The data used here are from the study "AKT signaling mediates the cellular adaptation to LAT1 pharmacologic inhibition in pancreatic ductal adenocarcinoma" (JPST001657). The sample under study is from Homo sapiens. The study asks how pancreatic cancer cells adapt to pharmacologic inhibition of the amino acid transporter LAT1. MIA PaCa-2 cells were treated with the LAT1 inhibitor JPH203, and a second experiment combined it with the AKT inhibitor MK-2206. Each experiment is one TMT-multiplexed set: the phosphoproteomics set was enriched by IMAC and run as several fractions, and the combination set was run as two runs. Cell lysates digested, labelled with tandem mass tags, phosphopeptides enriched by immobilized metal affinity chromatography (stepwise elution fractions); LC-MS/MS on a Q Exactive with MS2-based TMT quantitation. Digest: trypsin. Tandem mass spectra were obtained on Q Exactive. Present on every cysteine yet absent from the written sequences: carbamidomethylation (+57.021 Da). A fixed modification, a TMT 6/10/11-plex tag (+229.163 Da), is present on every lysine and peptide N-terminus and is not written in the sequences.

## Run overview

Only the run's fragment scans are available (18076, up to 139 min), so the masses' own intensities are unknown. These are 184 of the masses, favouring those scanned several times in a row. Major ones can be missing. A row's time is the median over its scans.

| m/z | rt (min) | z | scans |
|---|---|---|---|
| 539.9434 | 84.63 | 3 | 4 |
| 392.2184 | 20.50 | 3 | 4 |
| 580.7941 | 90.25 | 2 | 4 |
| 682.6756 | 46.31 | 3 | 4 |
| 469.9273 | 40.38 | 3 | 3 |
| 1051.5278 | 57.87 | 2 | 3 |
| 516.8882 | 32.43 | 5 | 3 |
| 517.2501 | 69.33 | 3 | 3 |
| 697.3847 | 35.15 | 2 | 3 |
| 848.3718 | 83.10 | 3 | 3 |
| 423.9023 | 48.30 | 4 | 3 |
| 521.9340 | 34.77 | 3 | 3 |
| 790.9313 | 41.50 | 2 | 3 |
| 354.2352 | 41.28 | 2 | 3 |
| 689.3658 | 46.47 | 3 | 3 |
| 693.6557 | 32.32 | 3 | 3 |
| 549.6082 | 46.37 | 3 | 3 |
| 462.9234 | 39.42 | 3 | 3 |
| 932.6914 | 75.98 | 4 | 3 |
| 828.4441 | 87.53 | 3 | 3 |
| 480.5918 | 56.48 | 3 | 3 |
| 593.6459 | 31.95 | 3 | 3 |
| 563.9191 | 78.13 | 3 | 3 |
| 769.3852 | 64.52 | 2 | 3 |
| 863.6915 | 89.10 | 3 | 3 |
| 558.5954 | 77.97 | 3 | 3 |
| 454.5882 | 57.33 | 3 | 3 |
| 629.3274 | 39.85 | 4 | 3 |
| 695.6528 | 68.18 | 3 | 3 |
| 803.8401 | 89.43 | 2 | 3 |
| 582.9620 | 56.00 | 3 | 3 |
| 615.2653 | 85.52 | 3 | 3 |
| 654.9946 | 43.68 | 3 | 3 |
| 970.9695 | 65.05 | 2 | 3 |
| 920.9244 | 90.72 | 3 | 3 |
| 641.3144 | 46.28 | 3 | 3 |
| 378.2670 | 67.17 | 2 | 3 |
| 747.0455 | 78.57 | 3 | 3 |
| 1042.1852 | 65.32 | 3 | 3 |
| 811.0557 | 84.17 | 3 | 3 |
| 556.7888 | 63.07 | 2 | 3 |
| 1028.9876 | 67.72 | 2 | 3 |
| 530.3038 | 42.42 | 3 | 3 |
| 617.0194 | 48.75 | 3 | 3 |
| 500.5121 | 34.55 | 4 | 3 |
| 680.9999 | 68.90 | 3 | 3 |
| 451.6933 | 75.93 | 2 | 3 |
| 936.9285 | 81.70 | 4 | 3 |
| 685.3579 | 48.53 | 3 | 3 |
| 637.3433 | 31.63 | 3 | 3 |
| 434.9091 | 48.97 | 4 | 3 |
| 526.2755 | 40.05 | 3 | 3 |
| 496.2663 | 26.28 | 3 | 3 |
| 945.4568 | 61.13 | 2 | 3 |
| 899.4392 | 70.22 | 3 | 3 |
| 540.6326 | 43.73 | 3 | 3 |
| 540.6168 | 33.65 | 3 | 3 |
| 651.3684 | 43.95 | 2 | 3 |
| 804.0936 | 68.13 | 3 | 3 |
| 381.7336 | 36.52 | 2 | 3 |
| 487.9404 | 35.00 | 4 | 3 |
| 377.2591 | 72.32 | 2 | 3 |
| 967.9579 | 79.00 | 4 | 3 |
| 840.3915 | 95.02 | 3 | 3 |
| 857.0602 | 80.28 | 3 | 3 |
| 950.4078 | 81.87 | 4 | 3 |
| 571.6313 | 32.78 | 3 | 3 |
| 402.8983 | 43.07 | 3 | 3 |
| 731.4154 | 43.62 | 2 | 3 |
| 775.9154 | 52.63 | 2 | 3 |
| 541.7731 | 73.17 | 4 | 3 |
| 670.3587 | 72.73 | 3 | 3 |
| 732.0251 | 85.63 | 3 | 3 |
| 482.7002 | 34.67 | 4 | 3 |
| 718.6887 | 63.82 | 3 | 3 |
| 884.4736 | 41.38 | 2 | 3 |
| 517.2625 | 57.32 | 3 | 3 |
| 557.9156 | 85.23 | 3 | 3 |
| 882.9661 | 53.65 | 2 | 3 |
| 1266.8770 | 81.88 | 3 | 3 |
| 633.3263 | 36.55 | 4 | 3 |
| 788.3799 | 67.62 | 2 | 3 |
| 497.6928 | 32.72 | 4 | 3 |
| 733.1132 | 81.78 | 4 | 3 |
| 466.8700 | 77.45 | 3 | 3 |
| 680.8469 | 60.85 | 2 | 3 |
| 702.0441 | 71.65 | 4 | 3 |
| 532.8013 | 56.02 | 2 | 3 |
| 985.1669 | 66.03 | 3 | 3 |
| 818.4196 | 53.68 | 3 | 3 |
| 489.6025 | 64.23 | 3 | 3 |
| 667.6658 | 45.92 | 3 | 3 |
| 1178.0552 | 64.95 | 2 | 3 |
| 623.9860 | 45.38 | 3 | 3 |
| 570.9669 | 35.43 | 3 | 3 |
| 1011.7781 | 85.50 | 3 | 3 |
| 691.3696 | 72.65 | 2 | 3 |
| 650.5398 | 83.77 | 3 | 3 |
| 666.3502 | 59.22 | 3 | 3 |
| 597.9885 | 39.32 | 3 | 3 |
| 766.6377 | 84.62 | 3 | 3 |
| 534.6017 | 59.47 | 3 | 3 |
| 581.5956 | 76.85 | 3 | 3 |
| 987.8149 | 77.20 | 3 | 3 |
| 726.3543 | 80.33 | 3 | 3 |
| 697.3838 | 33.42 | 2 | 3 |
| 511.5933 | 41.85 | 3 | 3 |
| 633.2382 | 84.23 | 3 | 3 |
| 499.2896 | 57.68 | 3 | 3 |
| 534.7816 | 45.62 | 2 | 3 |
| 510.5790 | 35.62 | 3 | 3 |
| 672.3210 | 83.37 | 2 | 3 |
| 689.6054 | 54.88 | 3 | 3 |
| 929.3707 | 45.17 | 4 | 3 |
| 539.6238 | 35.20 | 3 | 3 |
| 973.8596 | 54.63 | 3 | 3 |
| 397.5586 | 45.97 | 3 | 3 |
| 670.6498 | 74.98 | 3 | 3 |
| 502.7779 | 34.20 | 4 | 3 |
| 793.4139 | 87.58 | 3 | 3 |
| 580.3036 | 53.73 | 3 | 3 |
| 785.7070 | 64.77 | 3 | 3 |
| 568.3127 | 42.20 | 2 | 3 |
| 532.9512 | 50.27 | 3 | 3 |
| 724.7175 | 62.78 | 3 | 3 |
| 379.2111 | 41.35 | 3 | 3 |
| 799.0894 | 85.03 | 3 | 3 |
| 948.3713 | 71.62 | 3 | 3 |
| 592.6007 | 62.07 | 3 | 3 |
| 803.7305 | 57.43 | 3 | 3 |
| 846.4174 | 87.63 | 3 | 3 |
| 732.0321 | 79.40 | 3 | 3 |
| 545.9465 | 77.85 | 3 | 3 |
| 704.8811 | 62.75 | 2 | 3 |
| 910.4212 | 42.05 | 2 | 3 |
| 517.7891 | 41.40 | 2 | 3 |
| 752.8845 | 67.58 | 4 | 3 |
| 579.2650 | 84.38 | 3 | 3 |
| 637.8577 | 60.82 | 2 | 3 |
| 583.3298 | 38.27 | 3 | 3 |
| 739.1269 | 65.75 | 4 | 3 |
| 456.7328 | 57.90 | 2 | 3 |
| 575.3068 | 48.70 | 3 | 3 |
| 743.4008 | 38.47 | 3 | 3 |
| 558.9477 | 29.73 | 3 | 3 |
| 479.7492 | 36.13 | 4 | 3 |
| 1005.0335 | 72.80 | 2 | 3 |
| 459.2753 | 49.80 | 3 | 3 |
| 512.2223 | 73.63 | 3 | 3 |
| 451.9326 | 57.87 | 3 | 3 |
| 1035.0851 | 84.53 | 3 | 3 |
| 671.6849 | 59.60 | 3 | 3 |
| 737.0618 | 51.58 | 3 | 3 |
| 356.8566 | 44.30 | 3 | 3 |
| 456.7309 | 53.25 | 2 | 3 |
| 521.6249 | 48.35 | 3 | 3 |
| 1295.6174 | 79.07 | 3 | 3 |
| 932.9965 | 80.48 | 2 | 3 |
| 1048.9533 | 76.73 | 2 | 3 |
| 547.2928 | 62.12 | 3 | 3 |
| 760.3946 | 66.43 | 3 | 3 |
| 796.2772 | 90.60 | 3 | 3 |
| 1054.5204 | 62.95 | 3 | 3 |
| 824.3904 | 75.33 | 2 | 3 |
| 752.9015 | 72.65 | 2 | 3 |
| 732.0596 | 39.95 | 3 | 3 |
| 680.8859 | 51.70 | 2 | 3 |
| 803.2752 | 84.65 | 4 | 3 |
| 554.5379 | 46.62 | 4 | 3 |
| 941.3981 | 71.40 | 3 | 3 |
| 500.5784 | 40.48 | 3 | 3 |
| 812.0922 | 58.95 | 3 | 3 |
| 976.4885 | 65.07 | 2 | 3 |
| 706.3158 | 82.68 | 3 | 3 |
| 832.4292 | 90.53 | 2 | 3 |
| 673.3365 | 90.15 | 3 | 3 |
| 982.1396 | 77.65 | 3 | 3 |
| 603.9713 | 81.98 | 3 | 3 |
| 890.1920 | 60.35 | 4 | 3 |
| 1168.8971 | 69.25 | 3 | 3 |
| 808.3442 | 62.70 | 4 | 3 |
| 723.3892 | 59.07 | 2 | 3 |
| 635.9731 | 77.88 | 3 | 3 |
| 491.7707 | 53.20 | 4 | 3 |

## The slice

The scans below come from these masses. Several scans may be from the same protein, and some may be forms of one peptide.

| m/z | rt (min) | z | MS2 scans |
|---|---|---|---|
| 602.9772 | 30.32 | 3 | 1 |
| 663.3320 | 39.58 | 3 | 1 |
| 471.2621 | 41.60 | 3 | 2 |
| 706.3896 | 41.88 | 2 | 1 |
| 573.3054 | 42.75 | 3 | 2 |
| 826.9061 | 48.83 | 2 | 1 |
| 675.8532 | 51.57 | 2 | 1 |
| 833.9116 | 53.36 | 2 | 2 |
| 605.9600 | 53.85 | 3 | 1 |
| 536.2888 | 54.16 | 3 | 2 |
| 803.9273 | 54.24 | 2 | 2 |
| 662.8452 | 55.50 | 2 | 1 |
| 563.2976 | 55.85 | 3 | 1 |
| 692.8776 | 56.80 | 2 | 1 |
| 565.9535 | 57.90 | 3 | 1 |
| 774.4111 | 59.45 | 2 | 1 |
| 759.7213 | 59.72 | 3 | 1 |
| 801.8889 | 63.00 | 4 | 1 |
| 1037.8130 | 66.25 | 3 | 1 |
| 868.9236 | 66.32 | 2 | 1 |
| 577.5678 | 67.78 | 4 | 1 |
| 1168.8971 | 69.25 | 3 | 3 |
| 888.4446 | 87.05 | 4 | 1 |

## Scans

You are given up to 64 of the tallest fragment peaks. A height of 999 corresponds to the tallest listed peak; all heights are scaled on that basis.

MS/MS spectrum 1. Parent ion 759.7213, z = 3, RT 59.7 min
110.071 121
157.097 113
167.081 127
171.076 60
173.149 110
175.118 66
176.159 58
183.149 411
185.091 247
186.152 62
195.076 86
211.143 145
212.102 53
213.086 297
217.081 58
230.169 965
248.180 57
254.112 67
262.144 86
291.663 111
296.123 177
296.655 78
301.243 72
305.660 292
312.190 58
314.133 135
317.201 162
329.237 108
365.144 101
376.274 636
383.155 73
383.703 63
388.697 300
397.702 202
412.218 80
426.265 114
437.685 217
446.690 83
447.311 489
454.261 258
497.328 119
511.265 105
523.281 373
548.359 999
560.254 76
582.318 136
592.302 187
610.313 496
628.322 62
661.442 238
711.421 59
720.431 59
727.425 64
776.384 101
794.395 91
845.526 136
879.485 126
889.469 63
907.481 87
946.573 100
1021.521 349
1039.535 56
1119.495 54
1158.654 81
Matched peaks: y1 +K = 376.274, y2 +A = 447.311, y3 +T = 548.359, y4 +I = 661.442, y6 +SP = 845.526, y7 +T = 946.573, y9 +PD = 1158.654, b1 +S = 317.201, b2 +H = 454.261, b6(2+) = 446.690, b8 +LN = 1119.495, b8(2+) = 560.254, b3-H3PO4 = 523.281, b3-H3PO4(2+) = 262.144, b4-H3PO4 = 610.313, b4-H3PO4(2+) = 305.660, b6-H3PO4 = 794.395, b6-H3PO4(2+) = 397.702, b6-H2O(2+) = 437.685, b7-H3PO4 = 907.481, b8-H3PO4 = 1021.521, b8-H3PO4(2+) = 511.265, a2 = 426.265, internal SP-CO = 157.097, internal SP-H2O = 167.081, internal PI-CO = 183.149, internal SP = 185.091, internal PI = 211.143, internal NP = 212.102, internal PD = 213.086, internal DT = 217.081, internal PDT-H2O = 296.123, internal PIT = 312.190, internal PDT = 314.133, internal PSLN = 412.218, imm(H) = 110.071, intact tag = 230.169
Best hit: SHS[Phospho]SPSLNPDTSPITAK (confidence 0.70) / SHSS[Phospho]PSLNPDTSPITAK (confidence 0.20) / SHSSPS[Phospho]LNPDTSPITAK (confidence 0.10)

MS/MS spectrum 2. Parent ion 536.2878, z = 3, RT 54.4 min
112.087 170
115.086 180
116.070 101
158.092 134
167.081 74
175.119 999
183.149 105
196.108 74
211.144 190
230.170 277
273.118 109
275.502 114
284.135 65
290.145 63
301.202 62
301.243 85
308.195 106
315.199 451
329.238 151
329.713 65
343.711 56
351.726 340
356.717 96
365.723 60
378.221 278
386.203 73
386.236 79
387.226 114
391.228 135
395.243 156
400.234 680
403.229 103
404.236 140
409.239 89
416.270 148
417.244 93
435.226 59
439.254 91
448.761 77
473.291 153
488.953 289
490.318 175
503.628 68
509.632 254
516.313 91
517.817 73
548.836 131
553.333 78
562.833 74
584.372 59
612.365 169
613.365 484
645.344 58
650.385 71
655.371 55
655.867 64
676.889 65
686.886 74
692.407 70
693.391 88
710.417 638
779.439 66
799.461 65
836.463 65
Matched peaks: y1 +R = 175.119, y2 +D = 290.145, y3 +L = 403.229, y4 +L = 516.313, y5 +P = 613.365, y6 +P = 710.417, b1 +V = 329.238, b2 +S = 416.270, b3 +G = 473.291, b4(2+) +R = 315.199, b5(2+) +T = 365.723, y1-NH3 = 158.092, y2-NH3 = 273.118, y3-NH3 = 386.203, y6-H2O = 692.407, y6-NH3 = 693.391, y7-H3PO4 = 779.439, b4-NH3 = 612.365, b5-H2O(2+) = 356.717, b6-H3PO4 = 799.461, b6-H3PO4(2+) = 400.234, b7-H3PO4(2+) = 448.761, a1 = 301.243, precursor-H3PO4(3+) = 503.628, internal PL-CO = 183.149, internal PL = 211.144, internal PPL = 308.195, internal PLLD = 439.254, imm(R-NH3) = 112.087, intact tag = 230.170
Best hit: VSGRTS[Phospho]PPLLDR (confidence 0.95)

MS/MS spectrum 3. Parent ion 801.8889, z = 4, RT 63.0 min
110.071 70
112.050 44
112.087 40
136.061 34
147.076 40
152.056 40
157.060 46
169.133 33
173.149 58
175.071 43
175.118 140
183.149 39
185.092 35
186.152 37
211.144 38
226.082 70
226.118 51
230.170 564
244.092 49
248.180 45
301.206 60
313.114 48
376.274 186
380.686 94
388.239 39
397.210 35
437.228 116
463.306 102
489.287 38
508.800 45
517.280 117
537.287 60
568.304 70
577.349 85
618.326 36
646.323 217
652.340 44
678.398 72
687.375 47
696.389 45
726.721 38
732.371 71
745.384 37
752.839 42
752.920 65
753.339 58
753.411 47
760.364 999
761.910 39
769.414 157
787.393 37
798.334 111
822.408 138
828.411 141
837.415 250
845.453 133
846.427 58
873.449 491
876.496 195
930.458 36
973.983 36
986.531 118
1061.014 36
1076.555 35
Matched peaks: y1 +K = 376.274, y2 +S = 463.306, y3 +N = 577.349, y4 +T = 678.398, y6 +PT = 876.496, b1 +A = 301.206, b2 +S = 388.239, b3 +E = 517.280, b4 +E = 646.323, b5 +N = 760.364, b6 +L = 873.449, b7 +L = 986.531, y10-H3PO4(2+) = 652.340, y14-H3PO4(2+) = 837.415, y16-H3PO4(2+) = 930.458, y17-H3PO4(2+) = 973.983, y19-H3PO4(2+) = 1061.014, a3 = 489.287, a4 = 618.326, a5 = 732.371, a6 = 845.453, internal SS-CO = 147.076, internal SS-H2O = 157.060, internal SS = 175.071, internal PS = 185.092, internal EN-H2O = 226.082, internal EN = 244.092, imm(R-NH3) = 112.087, intact tag = 230.170
Best hit: ASEENLLSSSSVPSADRDSS[Phospho]PTTNSK (confidence 0.75) / ASEENLLSSSSVPSADRDS[Phospho]SPTTNSK (confidence 0.20)

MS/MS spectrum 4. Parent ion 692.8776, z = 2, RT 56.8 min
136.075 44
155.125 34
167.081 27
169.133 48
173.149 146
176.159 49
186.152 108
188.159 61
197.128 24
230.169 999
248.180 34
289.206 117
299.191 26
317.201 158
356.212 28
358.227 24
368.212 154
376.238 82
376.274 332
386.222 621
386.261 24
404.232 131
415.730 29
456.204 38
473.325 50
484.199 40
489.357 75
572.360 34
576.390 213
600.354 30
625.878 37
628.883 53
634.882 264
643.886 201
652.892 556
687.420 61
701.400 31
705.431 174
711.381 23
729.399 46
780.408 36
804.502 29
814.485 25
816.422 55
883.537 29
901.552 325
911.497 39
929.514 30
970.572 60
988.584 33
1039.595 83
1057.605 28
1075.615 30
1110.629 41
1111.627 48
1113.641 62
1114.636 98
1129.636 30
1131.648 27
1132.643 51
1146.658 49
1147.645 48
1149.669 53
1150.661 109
Matched peaks: y1 +K = 376.274, y2 +L = 489.357, y3 +S = 576.390, y4 +E = 705.431, y5 +V = 804.502, y6 +P = 901.552, b1 +S = 317.201, b2 +S[Phospho] = 484.199, y4-H2O = 687.420, y6-H2O = 883.537, y7-H3PO4 = 970.572, b2-H3PO4 = 386.222, b5-H3PO4 = 711.381, b7-H3PO4 = 911.497, a1 = 289.206, a2 = 456.204, precursor-H3PO4(2+) = 643.886, intact tag = 230.169
Best hit: SS[Phospho]PVESLK (confidence 0.98)

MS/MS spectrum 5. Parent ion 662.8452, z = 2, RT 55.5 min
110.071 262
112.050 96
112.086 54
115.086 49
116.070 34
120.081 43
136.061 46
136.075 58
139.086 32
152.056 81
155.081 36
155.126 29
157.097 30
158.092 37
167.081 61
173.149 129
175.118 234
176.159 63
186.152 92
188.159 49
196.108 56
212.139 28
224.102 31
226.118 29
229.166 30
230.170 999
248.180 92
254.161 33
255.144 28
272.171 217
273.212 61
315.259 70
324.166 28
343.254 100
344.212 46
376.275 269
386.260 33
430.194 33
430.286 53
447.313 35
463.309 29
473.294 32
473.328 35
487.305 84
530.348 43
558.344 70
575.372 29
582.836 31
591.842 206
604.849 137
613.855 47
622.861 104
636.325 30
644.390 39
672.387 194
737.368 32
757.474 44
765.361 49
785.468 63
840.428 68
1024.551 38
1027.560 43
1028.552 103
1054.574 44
Matched peaks: y1 +R = 175.118, y2 +P = 272.171, b1 +L = 343.254, b2 +S = 430.286, b3 +G = 487.305, b4 +A = 558.344, b5 +N = 672.387, b6 +L = 785.468, y1-NH3 = 158.092, y2-H2O = 254.161, y2-NH3 = 255.144, a1 = 315.259, a4 = 530.348, a5 = 644.390, a6 = 757.474, precursor-H3PO4(2+) = 613.855, imm(R-NH3) = 112.086, intact tag = 230.170
Best hit: LSGANLTS[Phospho]PR (confidence 0.95)

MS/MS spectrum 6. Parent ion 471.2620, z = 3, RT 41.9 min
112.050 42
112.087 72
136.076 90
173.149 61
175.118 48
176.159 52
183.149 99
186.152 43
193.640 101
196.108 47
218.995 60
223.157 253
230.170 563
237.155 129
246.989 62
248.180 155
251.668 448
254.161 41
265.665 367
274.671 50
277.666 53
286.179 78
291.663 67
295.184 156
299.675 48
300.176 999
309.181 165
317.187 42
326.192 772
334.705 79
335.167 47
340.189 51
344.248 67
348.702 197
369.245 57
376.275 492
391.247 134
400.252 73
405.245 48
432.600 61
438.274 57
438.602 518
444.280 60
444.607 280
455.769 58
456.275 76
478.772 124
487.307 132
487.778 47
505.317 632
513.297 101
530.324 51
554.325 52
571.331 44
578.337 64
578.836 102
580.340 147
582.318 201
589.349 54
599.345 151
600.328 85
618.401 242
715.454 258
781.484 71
Matched peaks: y1 +K = 376.275, y2 +E = 505.317, y3 +L = 618.401, y4 +P = 715.454, b1(2+) +R = 193.640, b2(2+) +S = 237.155, b3 +G = 530.324, b3(2+) = 265.665, y2-H2O = 487.307, b2-NH3 = 456.275, b3-NH3 = 513.297, b4-H3PO4 = 599.345, b4-H3PO4(2+) = 300.176, b5-H3PO4(2+) = 348.702, b6-H3PO4(2+) = 405.245, precursor-H3PO4(3+) = 438.602, internal PLE = 340.189, imm(R-NH3) = 112.087, intact tag = 230.170
Best hit: RSGS[Phospho]PLEK (confidence 0.99)

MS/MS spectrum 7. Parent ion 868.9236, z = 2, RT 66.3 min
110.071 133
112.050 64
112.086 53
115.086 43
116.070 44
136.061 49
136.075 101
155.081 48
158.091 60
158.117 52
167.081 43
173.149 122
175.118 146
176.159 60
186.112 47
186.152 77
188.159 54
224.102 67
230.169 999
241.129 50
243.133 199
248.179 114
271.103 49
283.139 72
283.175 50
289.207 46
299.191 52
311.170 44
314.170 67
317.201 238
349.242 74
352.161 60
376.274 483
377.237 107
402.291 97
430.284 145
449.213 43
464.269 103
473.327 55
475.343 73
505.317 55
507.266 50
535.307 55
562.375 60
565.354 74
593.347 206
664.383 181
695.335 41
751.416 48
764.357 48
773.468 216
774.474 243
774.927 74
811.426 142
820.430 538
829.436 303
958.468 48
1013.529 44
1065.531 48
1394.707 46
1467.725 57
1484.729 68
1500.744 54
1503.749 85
Matched peaks: y1 +K = 376.274, y2 +E = 505.317, b1 +F = 377.237, b2 +S = 464.269, b3 +A = 535.307, b4 +C = 695.335, b5-H3PO4 = 764.357, a1 = 349.242, intact tag = 230.169
Best hit: FSACS[Phospho]LQEEK (confidence 0.90)

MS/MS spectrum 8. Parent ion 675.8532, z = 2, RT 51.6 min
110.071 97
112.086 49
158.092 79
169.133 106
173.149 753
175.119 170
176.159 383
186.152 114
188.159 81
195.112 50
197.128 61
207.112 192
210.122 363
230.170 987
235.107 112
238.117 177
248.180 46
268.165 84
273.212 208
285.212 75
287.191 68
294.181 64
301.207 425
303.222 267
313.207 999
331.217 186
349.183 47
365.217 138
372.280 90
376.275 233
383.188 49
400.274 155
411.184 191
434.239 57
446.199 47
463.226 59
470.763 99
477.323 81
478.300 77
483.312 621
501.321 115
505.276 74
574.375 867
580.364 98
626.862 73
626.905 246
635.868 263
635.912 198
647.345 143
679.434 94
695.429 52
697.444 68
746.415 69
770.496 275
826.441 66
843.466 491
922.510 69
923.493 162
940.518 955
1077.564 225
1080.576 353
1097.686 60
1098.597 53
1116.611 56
Matched peaks: y1 +R = 175.119, y3 +SS = 349.183, y4 +N = 463.226, y6 +AL = 647.345, y7 +V = 746.415, y8 +P = 843.466, y9 +P = 940.518, y9(2+) = 470.763, b1 +T[Phospho] = 411.184, y1-NH3 = 158.092, y4-NH3 = 446.199, y8-NH3 = 826.441, y9-H2O = 922.510, y9-NH3 = 923.493, a1 = 383.188, precursor-H3PO4(2+) = 626.862, internal PVA = 268.165, internal PPV = 294.181, internal PPVA = 365.217, internal PPVAL = 478.300, imm(R-NH3) = 112.086, intact tag = 230.170
Best hit: T[Phospho]PPVALNSSR (confidence 0.99)

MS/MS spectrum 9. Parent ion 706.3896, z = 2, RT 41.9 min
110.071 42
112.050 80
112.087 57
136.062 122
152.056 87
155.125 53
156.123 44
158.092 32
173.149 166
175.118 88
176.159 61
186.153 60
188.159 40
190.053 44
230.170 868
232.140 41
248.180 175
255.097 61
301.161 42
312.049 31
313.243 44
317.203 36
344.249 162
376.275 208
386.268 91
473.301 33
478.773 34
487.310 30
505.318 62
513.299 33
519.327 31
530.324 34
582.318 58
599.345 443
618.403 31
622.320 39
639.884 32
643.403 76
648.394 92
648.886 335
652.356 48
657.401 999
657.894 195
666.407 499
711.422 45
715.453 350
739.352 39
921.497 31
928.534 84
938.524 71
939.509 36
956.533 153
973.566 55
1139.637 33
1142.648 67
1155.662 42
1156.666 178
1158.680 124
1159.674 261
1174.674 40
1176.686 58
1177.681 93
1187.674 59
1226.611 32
The same neutral mass as scan 6, at another charge and at about the same time. Recurring here: scan 6's b3, y1, y2, y3 and y4.
Matched peaks: y1 +K = 376.275, y2 +E = 505.318, y3 +L = 618.403, y4 +P = 715.453, b1 +R = 386.268, b2 +S = 473.301, b3 +G = 530.324, y2-H2O = 487.310, y7-H3PO4 = 928.534, b3-NH3 = 513.299, b4-H3PO4 = 599.345, b7-H3PO4 = 938.524, precursor-H3PO4(2+) = 657.401, imm(R-NH3) = 112.087, intact tag = 230.170
Best hit: RSGS[Phospho]PLEK (confidence 0.99)

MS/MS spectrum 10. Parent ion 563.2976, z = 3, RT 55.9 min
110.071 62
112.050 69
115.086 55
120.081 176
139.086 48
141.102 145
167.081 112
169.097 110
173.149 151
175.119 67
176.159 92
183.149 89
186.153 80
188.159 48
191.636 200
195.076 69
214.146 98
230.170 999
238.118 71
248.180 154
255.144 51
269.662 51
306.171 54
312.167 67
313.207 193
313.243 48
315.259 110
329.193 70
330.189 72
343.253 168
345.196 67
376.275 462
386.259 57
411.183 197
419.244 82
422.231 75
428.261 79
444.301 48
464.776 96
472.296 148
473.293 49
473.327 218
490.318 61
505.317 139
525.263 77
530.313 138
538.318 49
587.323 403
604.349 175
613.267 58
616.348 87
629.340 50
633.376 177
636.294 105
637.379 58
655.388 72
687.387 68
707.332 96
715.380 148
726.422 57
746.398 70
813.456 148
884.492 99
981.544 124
Matched peaks: y1 +R = 175.119, y3 +GP = 329.193, y4 +V = 428.261, y6 +NL = 655.388, y7 +A = 726.422, y8 +S = 813.456, y9 +A = 884.492, y10 +P = 981.544, b1 +T[Phospho] = 411.183, b3 +PQ = 636.294, b4 +A = 707.332, y2-NH3 = 255.144, y3-NH3 = 312.167, b3-H3PO4 = 538.318, intact tag = 230.170
Best hit: T[Phospho]PQAPASANLVGPR (confidence 0.99)

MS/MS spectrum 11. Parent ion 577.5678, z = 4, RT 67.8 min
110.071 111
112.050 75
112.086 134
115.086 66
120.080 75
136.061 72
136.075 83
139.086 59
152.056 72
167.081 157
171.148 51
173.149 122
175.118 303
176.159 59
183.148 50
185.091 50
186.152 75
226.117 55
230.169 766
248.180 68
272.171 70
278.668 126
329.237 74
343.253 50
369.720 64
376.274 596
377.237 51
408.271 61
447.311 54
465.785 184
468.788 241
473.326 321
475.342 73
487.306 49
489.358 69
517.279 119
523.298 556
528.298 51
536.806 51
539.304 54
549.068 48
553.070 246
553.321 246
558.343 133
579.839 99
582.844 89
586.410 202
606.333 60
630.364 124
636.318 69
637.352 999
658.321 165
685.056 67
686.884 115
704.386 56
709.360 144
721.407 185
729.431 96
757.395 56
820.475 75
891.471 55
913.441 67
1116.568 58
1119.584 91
Matched peaks: y1 +R = 175.118, y4(2+) +PQR = 278.668, b1 +V = 329.237, b3(2+) +KE = 408.271, b4(2+) +D = 465.785, b5(2+) +D = 523.298, b6(2+) +L = 579.839, b7(2+) +D = 637.352, b8(2+) +V = 686.884, y4-NH3 = 539.304, y6-H3PO4(2+) = 369.720, y8-H3PO4(2+) = 468.788, y10-H3PO4(2+) = 582.844, precursor-H3PO4(4+) = 553.070, imm(R-NH3) = 112.086, intact tag = 230.169, precursor-H3PO4(4+)+i = 553.321
Best hit: VKEDDLDVVLS[Phospho]PQRR (confidence 0.99)

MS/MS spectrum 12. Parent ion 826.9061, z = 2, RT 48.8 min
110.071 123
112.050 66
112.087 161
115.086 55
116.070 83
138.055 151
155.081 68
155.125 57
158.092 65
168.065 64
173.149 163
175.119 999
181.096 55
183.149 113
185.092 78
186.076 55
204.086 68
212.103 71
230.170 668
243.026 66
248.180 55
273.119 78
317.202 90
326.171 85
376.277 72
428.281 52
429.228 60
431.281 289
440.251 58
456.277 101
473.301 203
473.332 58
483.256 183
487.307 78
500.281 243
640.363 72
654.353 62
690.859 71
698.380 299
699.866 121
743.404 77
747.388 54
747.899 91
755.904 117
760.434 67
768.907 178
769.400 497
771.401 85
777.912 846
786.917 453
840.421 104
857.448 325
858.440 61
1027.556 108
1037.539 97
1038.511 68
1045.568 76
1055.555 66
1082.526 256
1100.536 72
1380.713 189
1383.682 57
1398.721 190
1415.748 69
Matched peaks: y1 +R = 175.119, y4 +PLD = 500.281, y6 +PT = 698.380, b1 +S = 317.202, b2 +R = 473.301, y1-NH3 = 158.092, y2-NH3 = 273.119, y4-NH3 = 483.256, y10-H3PO4 = 1082.526, b2-NH3 = 456.277, b4-NH3 = 640.363, b5-NH3 = 771.401, b6-H3PO4 = 857.448, b6-H3PO4(2+) = 429.228, b8-H3PO4 = 1055.555, b11-H3PO4 = 1380.713, b11-H3PO4(2+) = 690.859, precursor-H3PO4(2+) = 777.912, internal PS = 185.092, internal PLD = 326.171, imm(R-NH3) = 112.087, intact tag = 230.170
Best hit: SRPSMS[Phospho]PTPLDR (confidence 0.85) / anything else (confidence 0.15)

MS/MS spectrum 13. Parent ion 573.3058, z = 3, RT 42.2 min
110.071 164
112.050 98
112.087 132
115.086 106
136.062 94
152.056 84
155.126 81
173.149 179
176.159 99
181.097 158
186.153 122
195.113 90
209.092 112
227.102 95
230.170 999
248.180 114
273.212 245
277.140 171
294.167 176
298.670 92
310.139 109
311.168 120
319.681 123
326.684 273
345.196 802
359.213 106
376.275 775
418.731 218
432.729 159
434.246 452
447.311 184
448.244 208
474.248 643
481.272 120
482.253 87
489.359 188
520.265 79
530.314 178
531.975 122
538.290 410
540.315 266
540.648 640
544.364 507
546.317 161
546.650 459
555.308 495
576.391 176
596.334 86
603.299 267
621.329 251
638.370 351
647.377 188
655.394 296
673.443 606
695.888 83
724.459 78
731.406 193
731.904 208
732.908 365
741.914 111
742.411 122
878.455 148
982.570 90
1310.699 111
Matched peaks: y1 +K = 376.275, y2 +I = 489.359, y3 +S = 576.391, y4 +P = 673.443, b1 +D = 345.196, b2 +H = 482.253, b3(2+) +R = 319.681, b5(2+) +PE = 432.729, y5-H2O(2+) = 418.731, y7-H3PO4 = 982.570, y9-H3PO4(2+) = 638.370, b3-NH3 = 621.329, b3-NH3(2+) = 311.168, b6-H3PO4(2+) = 474.248, precursor-H3PO4(3+) = 540.648, internal HRPE = 520.265, imm(H) = 110.071, imm(R-NH3) = 112.087, intact tag = 230.170
Best hit: DHRPET[Phospho]PSIK (confidence 0.99)

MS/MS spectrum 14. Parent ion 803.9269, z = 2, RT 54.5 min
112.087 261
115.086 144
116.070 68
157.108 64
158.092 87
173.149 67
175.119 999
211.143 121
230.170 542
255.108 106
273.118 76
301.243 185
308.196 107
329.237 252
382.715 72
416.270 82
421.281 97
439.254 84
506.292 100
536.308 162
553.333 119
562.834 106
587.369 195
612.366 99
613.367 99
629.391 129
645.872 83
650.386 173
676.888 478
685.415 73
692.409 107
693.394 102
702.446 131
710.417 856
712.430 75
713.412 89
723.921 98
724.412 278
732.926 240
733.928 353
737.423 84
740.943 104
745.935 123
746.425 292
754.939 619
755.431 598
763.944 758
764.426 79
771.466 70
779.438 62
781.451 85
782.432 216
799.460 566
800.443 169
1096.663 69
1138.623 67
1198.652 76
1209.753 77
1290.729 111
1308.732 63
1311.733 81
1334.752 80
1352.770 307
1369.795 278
Same neutral mass as scan 2, in a different charge state and at about the same time. Recurring here: scan 2's b1, b2, y1, y5 and y6.
Matched peaks: y1 +R = 175.119, y5 = 613.367, y6 +P = 710.417, b1 +V = 329.237, b2 +S = 416.270, b4 +GR = 629.391, y1-H2O = 157.108, y1-NH3 = 158.092, y2-NH3 = 273.118, y6-H2O = 692.409, y6-NH3 = 693.394, y7-H3PO4 = 779.438, b4-NH3 = 612.366, b5-H2O = 712.430, b5-NH3 = 713.412, b6-H3PO4 = 799.460, b11-H3PO4 = 1334.752, a1 = 301.243, precursor-H3PO4(2+) = 754.939, internal PPL = 308.196, internal PPLL = 421.281, internal PLLD = 439.254, internal PPLLD = 536.308, imm(R-NH3) = 112.087, intact tag = 230.170
Best hit: VSGRTS[Phospho]PPLLDR (confidence 0.99)

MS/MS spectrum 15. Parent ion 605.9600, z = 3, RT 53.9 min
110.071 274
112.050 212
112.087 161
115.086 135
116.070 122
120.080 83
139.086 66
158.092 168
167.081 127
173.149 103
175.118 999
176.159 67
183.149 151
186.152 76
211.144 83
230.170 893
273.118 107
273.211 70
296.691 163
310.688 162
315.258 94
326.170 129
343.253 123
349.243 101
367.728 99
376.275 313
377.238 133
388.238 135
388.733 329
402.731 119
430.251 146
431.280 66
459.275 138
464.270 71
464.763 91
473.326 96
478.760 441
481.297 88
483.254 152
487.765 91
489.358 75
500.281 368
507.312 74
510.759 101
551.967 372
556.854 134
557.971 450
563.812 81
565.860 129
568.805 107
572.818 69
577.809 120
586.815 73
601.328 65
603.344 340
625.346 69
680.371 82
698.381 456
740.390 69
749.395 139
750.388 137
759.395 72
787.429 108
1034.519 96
Relative to scan 12, this peptide measures about 163.06 Da heavier. Recurring here: scan 12's y1, y4 and y6.
Matched peaks: y1 +R = 175.118, y4 +PLD = 500.281, y5 +T = 601.328, y6 +P = 698.381, b1 +F = 377.238, b2 +S = 464.270, b3(2+) +R = 310.688, b5(2+) +PS = 402.731, y1-NH3 = 158.092, y2-NH3 = 273.118, y4-NH3 = 483.254, y6-H2O = 680.371, b3-NH3 = 603.344, b5-NH3 = 787.429, b7-H3PO4(2+) = 510.759, a1 = 349.243, internal PLD = 326.170, imm(R-NH3) = 112.087, imm(F) = 120.080, intact tag = 230.170
Best hit: FSRPSM[Oxidation]S[Phospho]PTPLDR (confidence 0.99)

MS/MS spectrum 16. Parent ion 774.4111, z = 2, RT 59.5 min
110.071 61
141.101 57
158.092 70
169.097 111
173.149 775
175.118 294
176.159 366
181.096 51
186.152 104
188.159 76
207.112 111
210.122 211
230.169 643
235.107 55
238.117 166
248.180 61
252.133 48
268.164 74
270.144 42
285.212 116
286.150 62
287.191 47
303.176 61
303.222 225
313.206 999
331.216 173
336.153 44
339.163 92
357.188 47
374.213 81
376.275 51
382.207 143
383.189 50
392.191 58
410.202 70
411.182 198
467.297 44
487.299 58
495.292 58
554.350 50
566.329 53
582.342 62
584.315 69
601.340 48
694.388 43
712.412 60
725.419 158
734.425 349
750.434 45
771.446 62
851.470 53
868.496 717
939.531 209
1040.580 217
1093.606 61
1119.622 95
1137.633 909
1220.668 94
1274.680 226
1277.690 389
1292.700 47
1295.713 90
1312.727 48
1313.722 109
Matched peaks: y1 +R = 175.118, y3 +GA = 303.176, y4 +A = 374.213, y5 +L = 487.299, y6 +N = 601.340, y8 +AV = 771.446, y9 +P = 868.496, y10 +A = 939.531, y11 +T = 1040.580, y12 +P = 1137.633, b1 +T[Phospho] = 411.182, y1-NH3 = 158.092, y3-NH3 = 286.150, y4-NH3 = 357.188, y6-NH3 = 584.315, y9-NH3 = 851.470, y12-H2O = 1119.622, b4-H3PO4 = 582.342, b6-H3PO4 = 750.434, a1 = 383.189, precursor-H3PO4(2+) = 725.419, internal PTA-H2O = 252.133, internal PAV = 268.164, internal PTA = 270.144, internal PAVN = 382.207, internal PAVNL = 495.292, internal PAVNLA = 566.329, intact tag = 230.169
Best hit: T[Phospho]PTAPAVNLAGAR (confidence 0.99)

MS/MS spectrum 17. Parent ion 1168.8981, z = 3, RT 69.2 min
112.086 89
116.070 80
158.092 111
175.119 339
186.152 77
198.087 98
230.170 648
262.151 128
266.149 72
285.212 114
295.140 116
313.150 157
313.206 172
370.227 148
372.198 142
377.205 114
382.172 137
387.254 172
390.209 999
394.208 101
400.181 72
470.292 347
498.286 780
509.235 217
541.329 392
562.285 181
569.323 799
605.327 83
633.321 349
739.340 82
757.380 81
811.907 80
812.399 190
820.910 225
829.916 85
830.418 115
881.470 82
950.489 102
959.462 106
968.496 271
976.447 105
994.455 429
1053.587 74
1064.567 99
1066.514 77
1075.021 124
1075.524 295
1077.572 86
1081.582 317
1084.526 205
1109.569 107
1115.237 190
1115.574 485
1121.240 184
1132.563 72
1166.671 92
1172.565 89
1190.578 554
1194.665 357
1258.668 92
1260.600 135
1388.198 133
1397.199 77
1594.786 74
Matched peaks: y1 +R = 175.119, y2 +S = 262.151, y3 +Q = 390.209, y6 +FSD = 739.340, y9 +PSA = 994.455, y11 +PV = 1190.578, b1 +M[Oxidation] = 377.205, b3 +GQ = 562.285, b4 +A = 633.321, b10 = 1258.668, y1-NH3 = 158.092, y3-H2O = 372.198, y9-H2O = 976.447, y10-H2O = 1075.524, y11-H2O = 1172.565, y15-H3PO4(2+) = 820.910, y20-H3PO4(2+) = 1075.021, b2-CH4SO = 370.227, b3-CH4SO = 498.286, b4-CH4SO = 569.323, b7-CH4SO = 881.470, b8-CH4SO = 968.496, b9-CH4SO = 1081.582, b10-CH4SO = 1194.665, a4 = 605.327, internal PPA = 266.149, internal PSQ-H2O = 295.140, internal PSQ = 313.150, internal PPAQ = 394.208, internal PSQS = 400.181, internal PPAQD = 509.235, imm(R-NH3) = 112.086, intact tag = 230.170
Best hit: M[Oxidation]GQAPSQSLLPPAQDQPRS[Phospho]PVPSAFSDQSR (confidence 0.90)

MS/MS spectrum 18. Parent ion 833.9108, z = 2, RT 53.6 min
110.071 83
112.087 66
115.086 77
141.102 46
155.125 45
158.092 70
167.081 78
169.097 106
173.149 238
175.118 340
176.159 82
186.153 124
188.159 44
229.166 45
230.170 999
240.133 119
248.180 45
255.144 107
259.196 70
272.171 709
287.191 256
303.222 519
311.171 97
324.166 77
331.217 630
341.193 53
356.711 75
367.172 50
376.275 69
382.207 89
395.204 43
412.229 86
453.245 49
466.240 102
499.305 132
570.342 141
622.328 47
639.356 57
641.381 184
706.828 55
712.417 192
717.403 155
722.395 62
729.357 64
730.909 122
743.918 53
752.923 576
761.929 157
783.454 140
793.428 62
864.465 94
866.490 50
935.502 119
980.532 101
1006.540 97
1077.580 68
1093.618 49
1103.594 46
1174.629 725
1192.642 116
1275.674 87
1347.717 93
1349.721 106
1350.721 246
Matched peaks: y1 +R = 175.118, y2 +P = 272.171, b1 +T = 331.217, b3 +PA = 499.305, b4 +A = 570.342, b5 +A = 641.381, b6 +A = 712.417, b7 +A = 783.454, y1-NH3 = 158.092, y2-NH3 = 255.144, y3-H3PO4 = 341.193, y4-H3PO4 = 412.229, y6-H3PO4 = 639.356, b8-CH4SO = 866.490, b9-CH4SO = 980.532, b10-CH4SO = 1093.618, a1 = 303.222, internal PAA = 240.133, internal PAAA = 311.171, internal PAAAA = 382.207, internal PAAAAA = 453.245, imm(R-NH3) = 112.087, intact tag = 230.170
Best hit: TPAAAAAM[Oxidation]NLAS[Phospho]PR (confidence 0.99)

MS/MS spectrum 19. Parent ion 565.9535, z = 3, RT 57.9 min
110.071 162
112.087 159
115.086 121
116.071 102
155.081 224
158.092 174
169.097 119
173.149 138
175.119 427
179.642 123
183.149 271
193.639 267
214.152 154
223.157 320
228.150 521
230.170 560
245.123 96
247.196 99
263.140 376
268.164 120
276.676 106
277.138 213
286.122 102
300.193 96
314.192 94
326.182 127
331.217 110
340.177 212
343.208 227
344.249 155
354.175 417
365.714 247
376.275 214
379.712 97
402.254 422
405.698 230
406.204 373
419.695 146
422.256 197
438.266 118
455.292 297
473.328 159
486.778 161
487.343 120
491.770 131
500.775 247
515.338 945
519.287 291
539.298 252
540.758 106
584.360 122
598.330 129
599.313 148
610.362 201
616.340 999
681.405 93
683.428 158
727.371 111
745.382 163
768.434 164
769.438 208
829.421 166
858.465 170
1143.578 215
Matched peaks: y1 +R = 175.119, y4 +GSS = 406.204, y5 +L = 519.287, y6 +P = 616.340, y7 +E = 745.382, y8 +L = 858.465, y11 +PGM = 1143.578, b1(2+) +R = 193.639, b2(2+) +S[Phospho] = 277.138, b4(2+) +PG = 354.175, b5(2+) +M = 419.695, b7(2+) +LE = 540.758, y1-NH3 = 158.092, y2-NH3 = 245.123, y6-H2O = 598.330, y6-NH3 = 599.313, y7-H2O = 727.371, b2-H3PO4 = 455.292, b2-H3PO4(2+) = 228.150, b3-H3PO4(2+) = 276.676, b7-H3PO4(2+) = 491.770, internal PLG = 268.164, internal PGM = 286.122, imm(R-NH3) = 112.087, intact tag = 230.170
Best hit: RS[Phospho]PGMLEPLGSSR (confidence 0.99)

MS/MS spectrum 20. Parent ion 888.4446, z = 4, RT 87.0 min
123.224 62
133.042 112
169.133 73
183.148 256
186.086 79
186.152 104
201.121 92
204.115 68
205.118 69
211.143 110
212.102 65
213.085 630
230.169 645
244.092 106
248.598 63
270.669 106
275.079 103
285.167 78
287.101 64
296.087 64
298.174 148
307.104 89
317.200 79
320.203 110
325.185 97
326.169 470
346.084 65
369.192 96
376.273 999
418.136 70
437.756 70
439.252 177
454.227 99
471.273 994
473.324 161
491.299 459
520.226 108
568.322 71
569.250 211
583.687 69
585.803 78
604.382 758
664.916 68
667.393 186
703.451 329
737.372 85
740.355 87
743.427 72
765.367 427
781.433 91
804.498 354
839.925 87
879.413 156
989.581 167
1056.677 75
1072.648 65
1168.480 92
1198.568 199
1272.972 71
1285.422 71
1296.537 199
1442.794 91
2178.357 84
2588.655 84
Matched peaks: y1 +K = 376.273, y2 +D = 491.299, y3 +L = 604.382, y4 +V = 703.451, y5 +T = 804.498, y7 +GQ = 989.581, y11 = 1442.794, b1 +S = 317.200, b3 +AT[Phospho] = 569.250, b5 +PV = 765.367, b6 +N = 879.413, b8 +CE = 1168.480, b9 +Q = 1296.537, b3-H3PO4 = 471.273, b4-H3PO4 = 568.322, b5-H3PO4 = 667.393, b6-H3PO4 = 781.433, b9-H3PO4 = 1198.568, a5 = 737.372, internal PI-CO = 183.148, internal GQ = 186.086, internal TV = 201.121, internal PI = 211.143, internal PD = 213.085, internal NE = 244.092, internal NC = 275.079, internal PIN = 325.185, internal PDI = 326.169, internal CEQ = 418.136, internal PDIL = 439.252, internal QPDI = 454.227, imm(C(cam)) = 133.042, intact tag = 230.169
Best hit: SAT[Phospho]PVNCEQPDILVSSTPINEGQTVLDK (confidence 0.90)

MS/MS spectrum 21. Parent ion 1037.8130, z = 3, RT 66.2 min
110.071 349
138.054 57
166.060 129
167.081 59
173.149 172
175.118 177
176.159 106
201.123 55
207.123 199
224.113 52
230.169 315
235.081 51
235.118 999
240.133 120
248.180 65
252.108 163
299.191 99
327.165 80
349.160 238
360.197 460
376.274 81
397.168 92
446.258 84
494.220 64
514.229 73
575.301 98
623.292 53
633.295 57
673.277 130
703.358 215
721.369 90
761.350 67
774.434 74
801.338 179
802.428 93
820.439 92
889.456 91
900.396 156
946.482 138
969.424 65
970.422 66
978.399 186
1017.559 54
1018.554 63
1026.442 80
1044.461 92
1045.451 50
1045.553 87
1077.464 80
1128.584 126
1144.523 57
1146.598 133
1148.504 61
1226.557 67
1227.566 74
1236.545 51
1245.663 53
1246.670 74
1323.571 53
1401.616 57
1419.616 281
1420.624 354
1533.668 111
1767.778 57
Matched peaks: y1 +R = 175.118, y3 +AN = 360.197, y6 +GTD = 633.295, y8 +GA = 761.350, y10 +GC = 978.399, y11 +V = 1077.464, y12 +A = 1148.504, y15 +PSS = 1419.616, y16 +N = 1533.668, y18 +PH = 1767.778, b1 +S[Phospho] = 397.168, b3 +FE = 673.277, b4 +Q = 801.338, b5 +V = 900.396, b7 +SG = 1044.461, y15-H2O = 1401.616, b2-H3PO4 = 446.258, b3-H3PO4 = 575.301, b4-H3PO4 = 703.358, b5-H3PO4 = 802.428, b6-H3PO4 = 889.456, b6-H2O = 969.424, b6-NH3 = 970.422, b7-H3PO4 = 946.482, b7-H2O = 1026.442, b8-H3PO4 = 1045.553, b9-H3PO4 = 1146.598, b9-H2O = 1226.557, b10-H3PO4 = 1245.663, internal VT = 201.123, internal PH-CO = 207.123, internal HN-CO = 224.113, internal PH = 235.118, internal HN = 252.108, internal PHN = 349.160, imm(H) = 110.071, intact tag = 230.169, b9-H2O+i = 1227.566, b10-H3PO4+i = 1246.670, y15+i = 1420.624
Best hit: S[Phospho]FEQVSGVTVPHNPSSAVGCGAGTDANR isolated at M+1 (confidence 0.99)

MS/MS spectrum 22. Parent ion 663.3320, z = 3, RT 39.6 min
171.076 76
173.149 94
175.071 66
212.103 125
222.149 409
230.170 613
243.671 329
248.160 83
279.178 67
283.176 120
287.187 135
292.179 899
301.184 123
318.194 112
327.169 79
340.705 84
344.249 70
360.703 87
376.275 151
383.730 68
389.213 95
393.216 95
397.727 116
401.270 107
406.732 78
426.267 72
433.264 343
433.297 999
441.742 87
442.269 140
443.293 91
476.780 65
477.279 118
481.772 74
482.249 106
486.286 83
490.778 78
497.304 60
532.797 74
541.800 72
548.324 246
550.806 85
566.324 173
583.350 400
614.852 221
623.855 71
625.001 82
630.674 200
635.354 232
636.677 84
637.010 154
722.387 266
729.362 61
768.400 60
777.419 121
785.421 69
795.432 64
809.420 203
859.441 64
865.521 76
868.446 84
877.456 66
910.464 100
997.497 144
Matched peaks: y1 +K = 376.275, y2 +G = 433.297, y3 +D = 548.324, y4 +S = 635.354, y5 +S = 722.387, y6 +S = 809.420, y7 +T = 910.464, y8 +S = 997.497, b2 +GR = 443.293, b2(2+) = 222.149, b2-NH3 = 426.267, b3-NH3 = 497.304, b4-H3PO4 = 583.350, b4-H3PO4(2+) = 292.179, b5-H3PO4(2+) = 340.705, b7-H3PO4(2+) = 397.727, b9-H3PO4(2+) = 490.778, b14-H3PO4(2+) = 729.362, precursor-H3PO4(3+) = 630.674, internal SS = 175.071, internal PGG = 212.103, intact tag = 230.170
Best hit: GRAS[Phospho]PGGVSTSSSDGK (confidence 0.99)

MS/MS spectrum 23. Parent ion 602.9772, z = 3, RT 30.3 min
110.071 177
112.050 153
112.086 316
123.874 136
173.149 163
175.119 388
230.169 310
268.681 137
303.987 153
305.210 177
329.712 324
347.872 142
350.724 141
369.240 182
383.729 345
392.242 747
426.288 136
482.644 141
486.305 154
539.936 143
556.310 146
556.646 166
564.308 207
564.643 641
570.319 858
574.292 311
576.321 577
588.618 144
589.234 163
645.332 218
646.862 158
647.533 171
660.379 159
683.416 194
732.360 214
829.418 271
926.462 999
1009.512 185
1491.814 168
Matched peaks: y1 +R = 175.119, y5 = 574.292, y6 +A = 645.332, y7 +S = 732.360, y8 +P = 829.418, y9 +P = 926.462, b4(2+) = 350.724, y10-H3PO4 = 1009.512, b4-NH3 = 683.416, b5-H3PO4(2+) = 392.242, b11-H3PO4(2+) = 660.379, precursor-H3PO4(3+) = 570.319, imm(R-NH3) = 112.086, intact tag = 230.169
Best hit: ARSRT[Phospho]PPSAPSQSR (confidence 0.99)

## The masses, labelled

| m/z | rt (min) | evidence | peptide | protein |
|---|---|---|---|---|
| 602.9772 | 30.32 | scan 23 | ARSRT[Phospho]PPSAPSQSR | SRRM2 |
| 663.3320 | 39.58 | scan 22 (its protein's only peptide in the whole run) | GRAS[Phospho]PGGVSTSSSDGK | ATN1 (rests on one peptide) |
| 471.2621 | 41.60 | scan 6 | RSGS[Phospho]PLEK | EIF4ENIF1 |
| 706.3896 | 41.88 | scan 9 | RSGS[Phospho]PLEK | EIF4ENIF1 |
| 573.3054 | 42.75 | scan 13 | DHRPET[Phospho]PSIK | PSD3 |
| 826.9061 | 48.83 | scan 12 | SRPSMS[Phospho]PTPLDR | SRRM2 |
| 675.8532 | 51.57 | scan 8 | T[Phospho]PPVALNSSR | SRRM2 |
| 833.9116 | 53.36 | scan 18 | TPAAAAAM[Oxidation]NLAS[Phospho]PR | SRRM2 |
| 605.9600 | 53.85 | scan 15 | FSRPSM[Oxidation]S[Phospho]PTPLDR | SRRM2 |
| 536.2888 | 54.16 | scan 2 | VSGRTS[Phospho]PPLLDR | SRRM2 |
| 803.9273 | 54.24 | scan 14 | VSGRTS[Phospho]PPLLDR | SRRM2 |
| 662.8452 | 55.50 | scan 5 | LSGANLTS[Phospho]PR | SRRM2 |
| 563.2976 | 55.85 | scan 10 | T[Phospho]PQAPASANLVGPR | SRRM2 |
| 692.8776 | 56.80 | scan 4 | SS[Phospho]PVESLK | EIF4ENIF1 |
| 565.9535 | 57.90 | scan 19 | RS[Phospho]PGMLEPLGSSR | SRRM2 |
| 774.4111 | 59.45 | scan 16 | T[Phospho]PTAPAVNLAGAR | SRRM2 |
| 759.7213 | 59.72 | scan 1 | SHS[Phospho]SPSLNPDTSPITAK (site uncertain) | PSD3 |
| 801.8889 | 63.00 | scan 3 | ASEENLLSSSSVPSADRDSS[Phospho]PTTNSK (site uncertain) | EIF4ENIF1 |
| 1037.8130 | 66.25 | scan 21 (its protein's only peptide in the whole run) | S[Phospho]FEQVSGVTVPHNPSSAVGCGAGTDANR isolated at M+1 | HYCC1 (rests on one peptide) |
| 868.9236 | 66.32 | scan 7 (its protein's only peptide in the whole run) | FSACS[Phospho]LQEEK | HYCC1 (rests on one peptide) |
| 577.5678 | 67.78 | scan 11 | VKEDDLDVVLS[Phospho]PQRR | EIF4ENIF1 |
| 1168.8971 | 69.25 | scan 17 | M[Oxidation]GQAPSQSLLPPAQDQPRS[Phospho]PVPSAFSDQSR | SRRM2 |
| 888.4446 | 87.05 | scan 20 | SAT[Phospho]PVNCEQPDILVSSTPINEGQTVLDK | TMF1 |

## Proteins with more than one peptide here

- Scans 1 and 13: 2 peptides of PH and SEC7 domain-containing protein 3 (PSD3, Q9NYI0). These scans cover residues 1009-1025 and 1035-1044 of its 1048 residues.
- Scans 2, 5, 8, 10, 12, 14, 15, 16, 17, 18, 19 and 23: 11 peptides of Serine/arginine repetitive matrix protein 2 (SRRM2, Q9UQ35). These scans cover residues 2104-2113, 2117-2129, 2131-2143, 2261-2274, 2289-2301, 2329-2342, 2375-2384, 2393-2418 and 2431-2460 of its 2752 residues.
- Scans 3, 4, 6, 9 and 11: 4 peptides of Eukaryotic translation initiation factor 4E transporter (EIF4ENIF1, Q9NRA8). These scans cover residues 77-84, 105-119, 135-142 and 733-758 of its 985 residues.
- Scans 7 and 21: 2 peptides of Hyccin (HYCC1, Q9BYI3). These scans cover residues 453-490 of its 521 residues.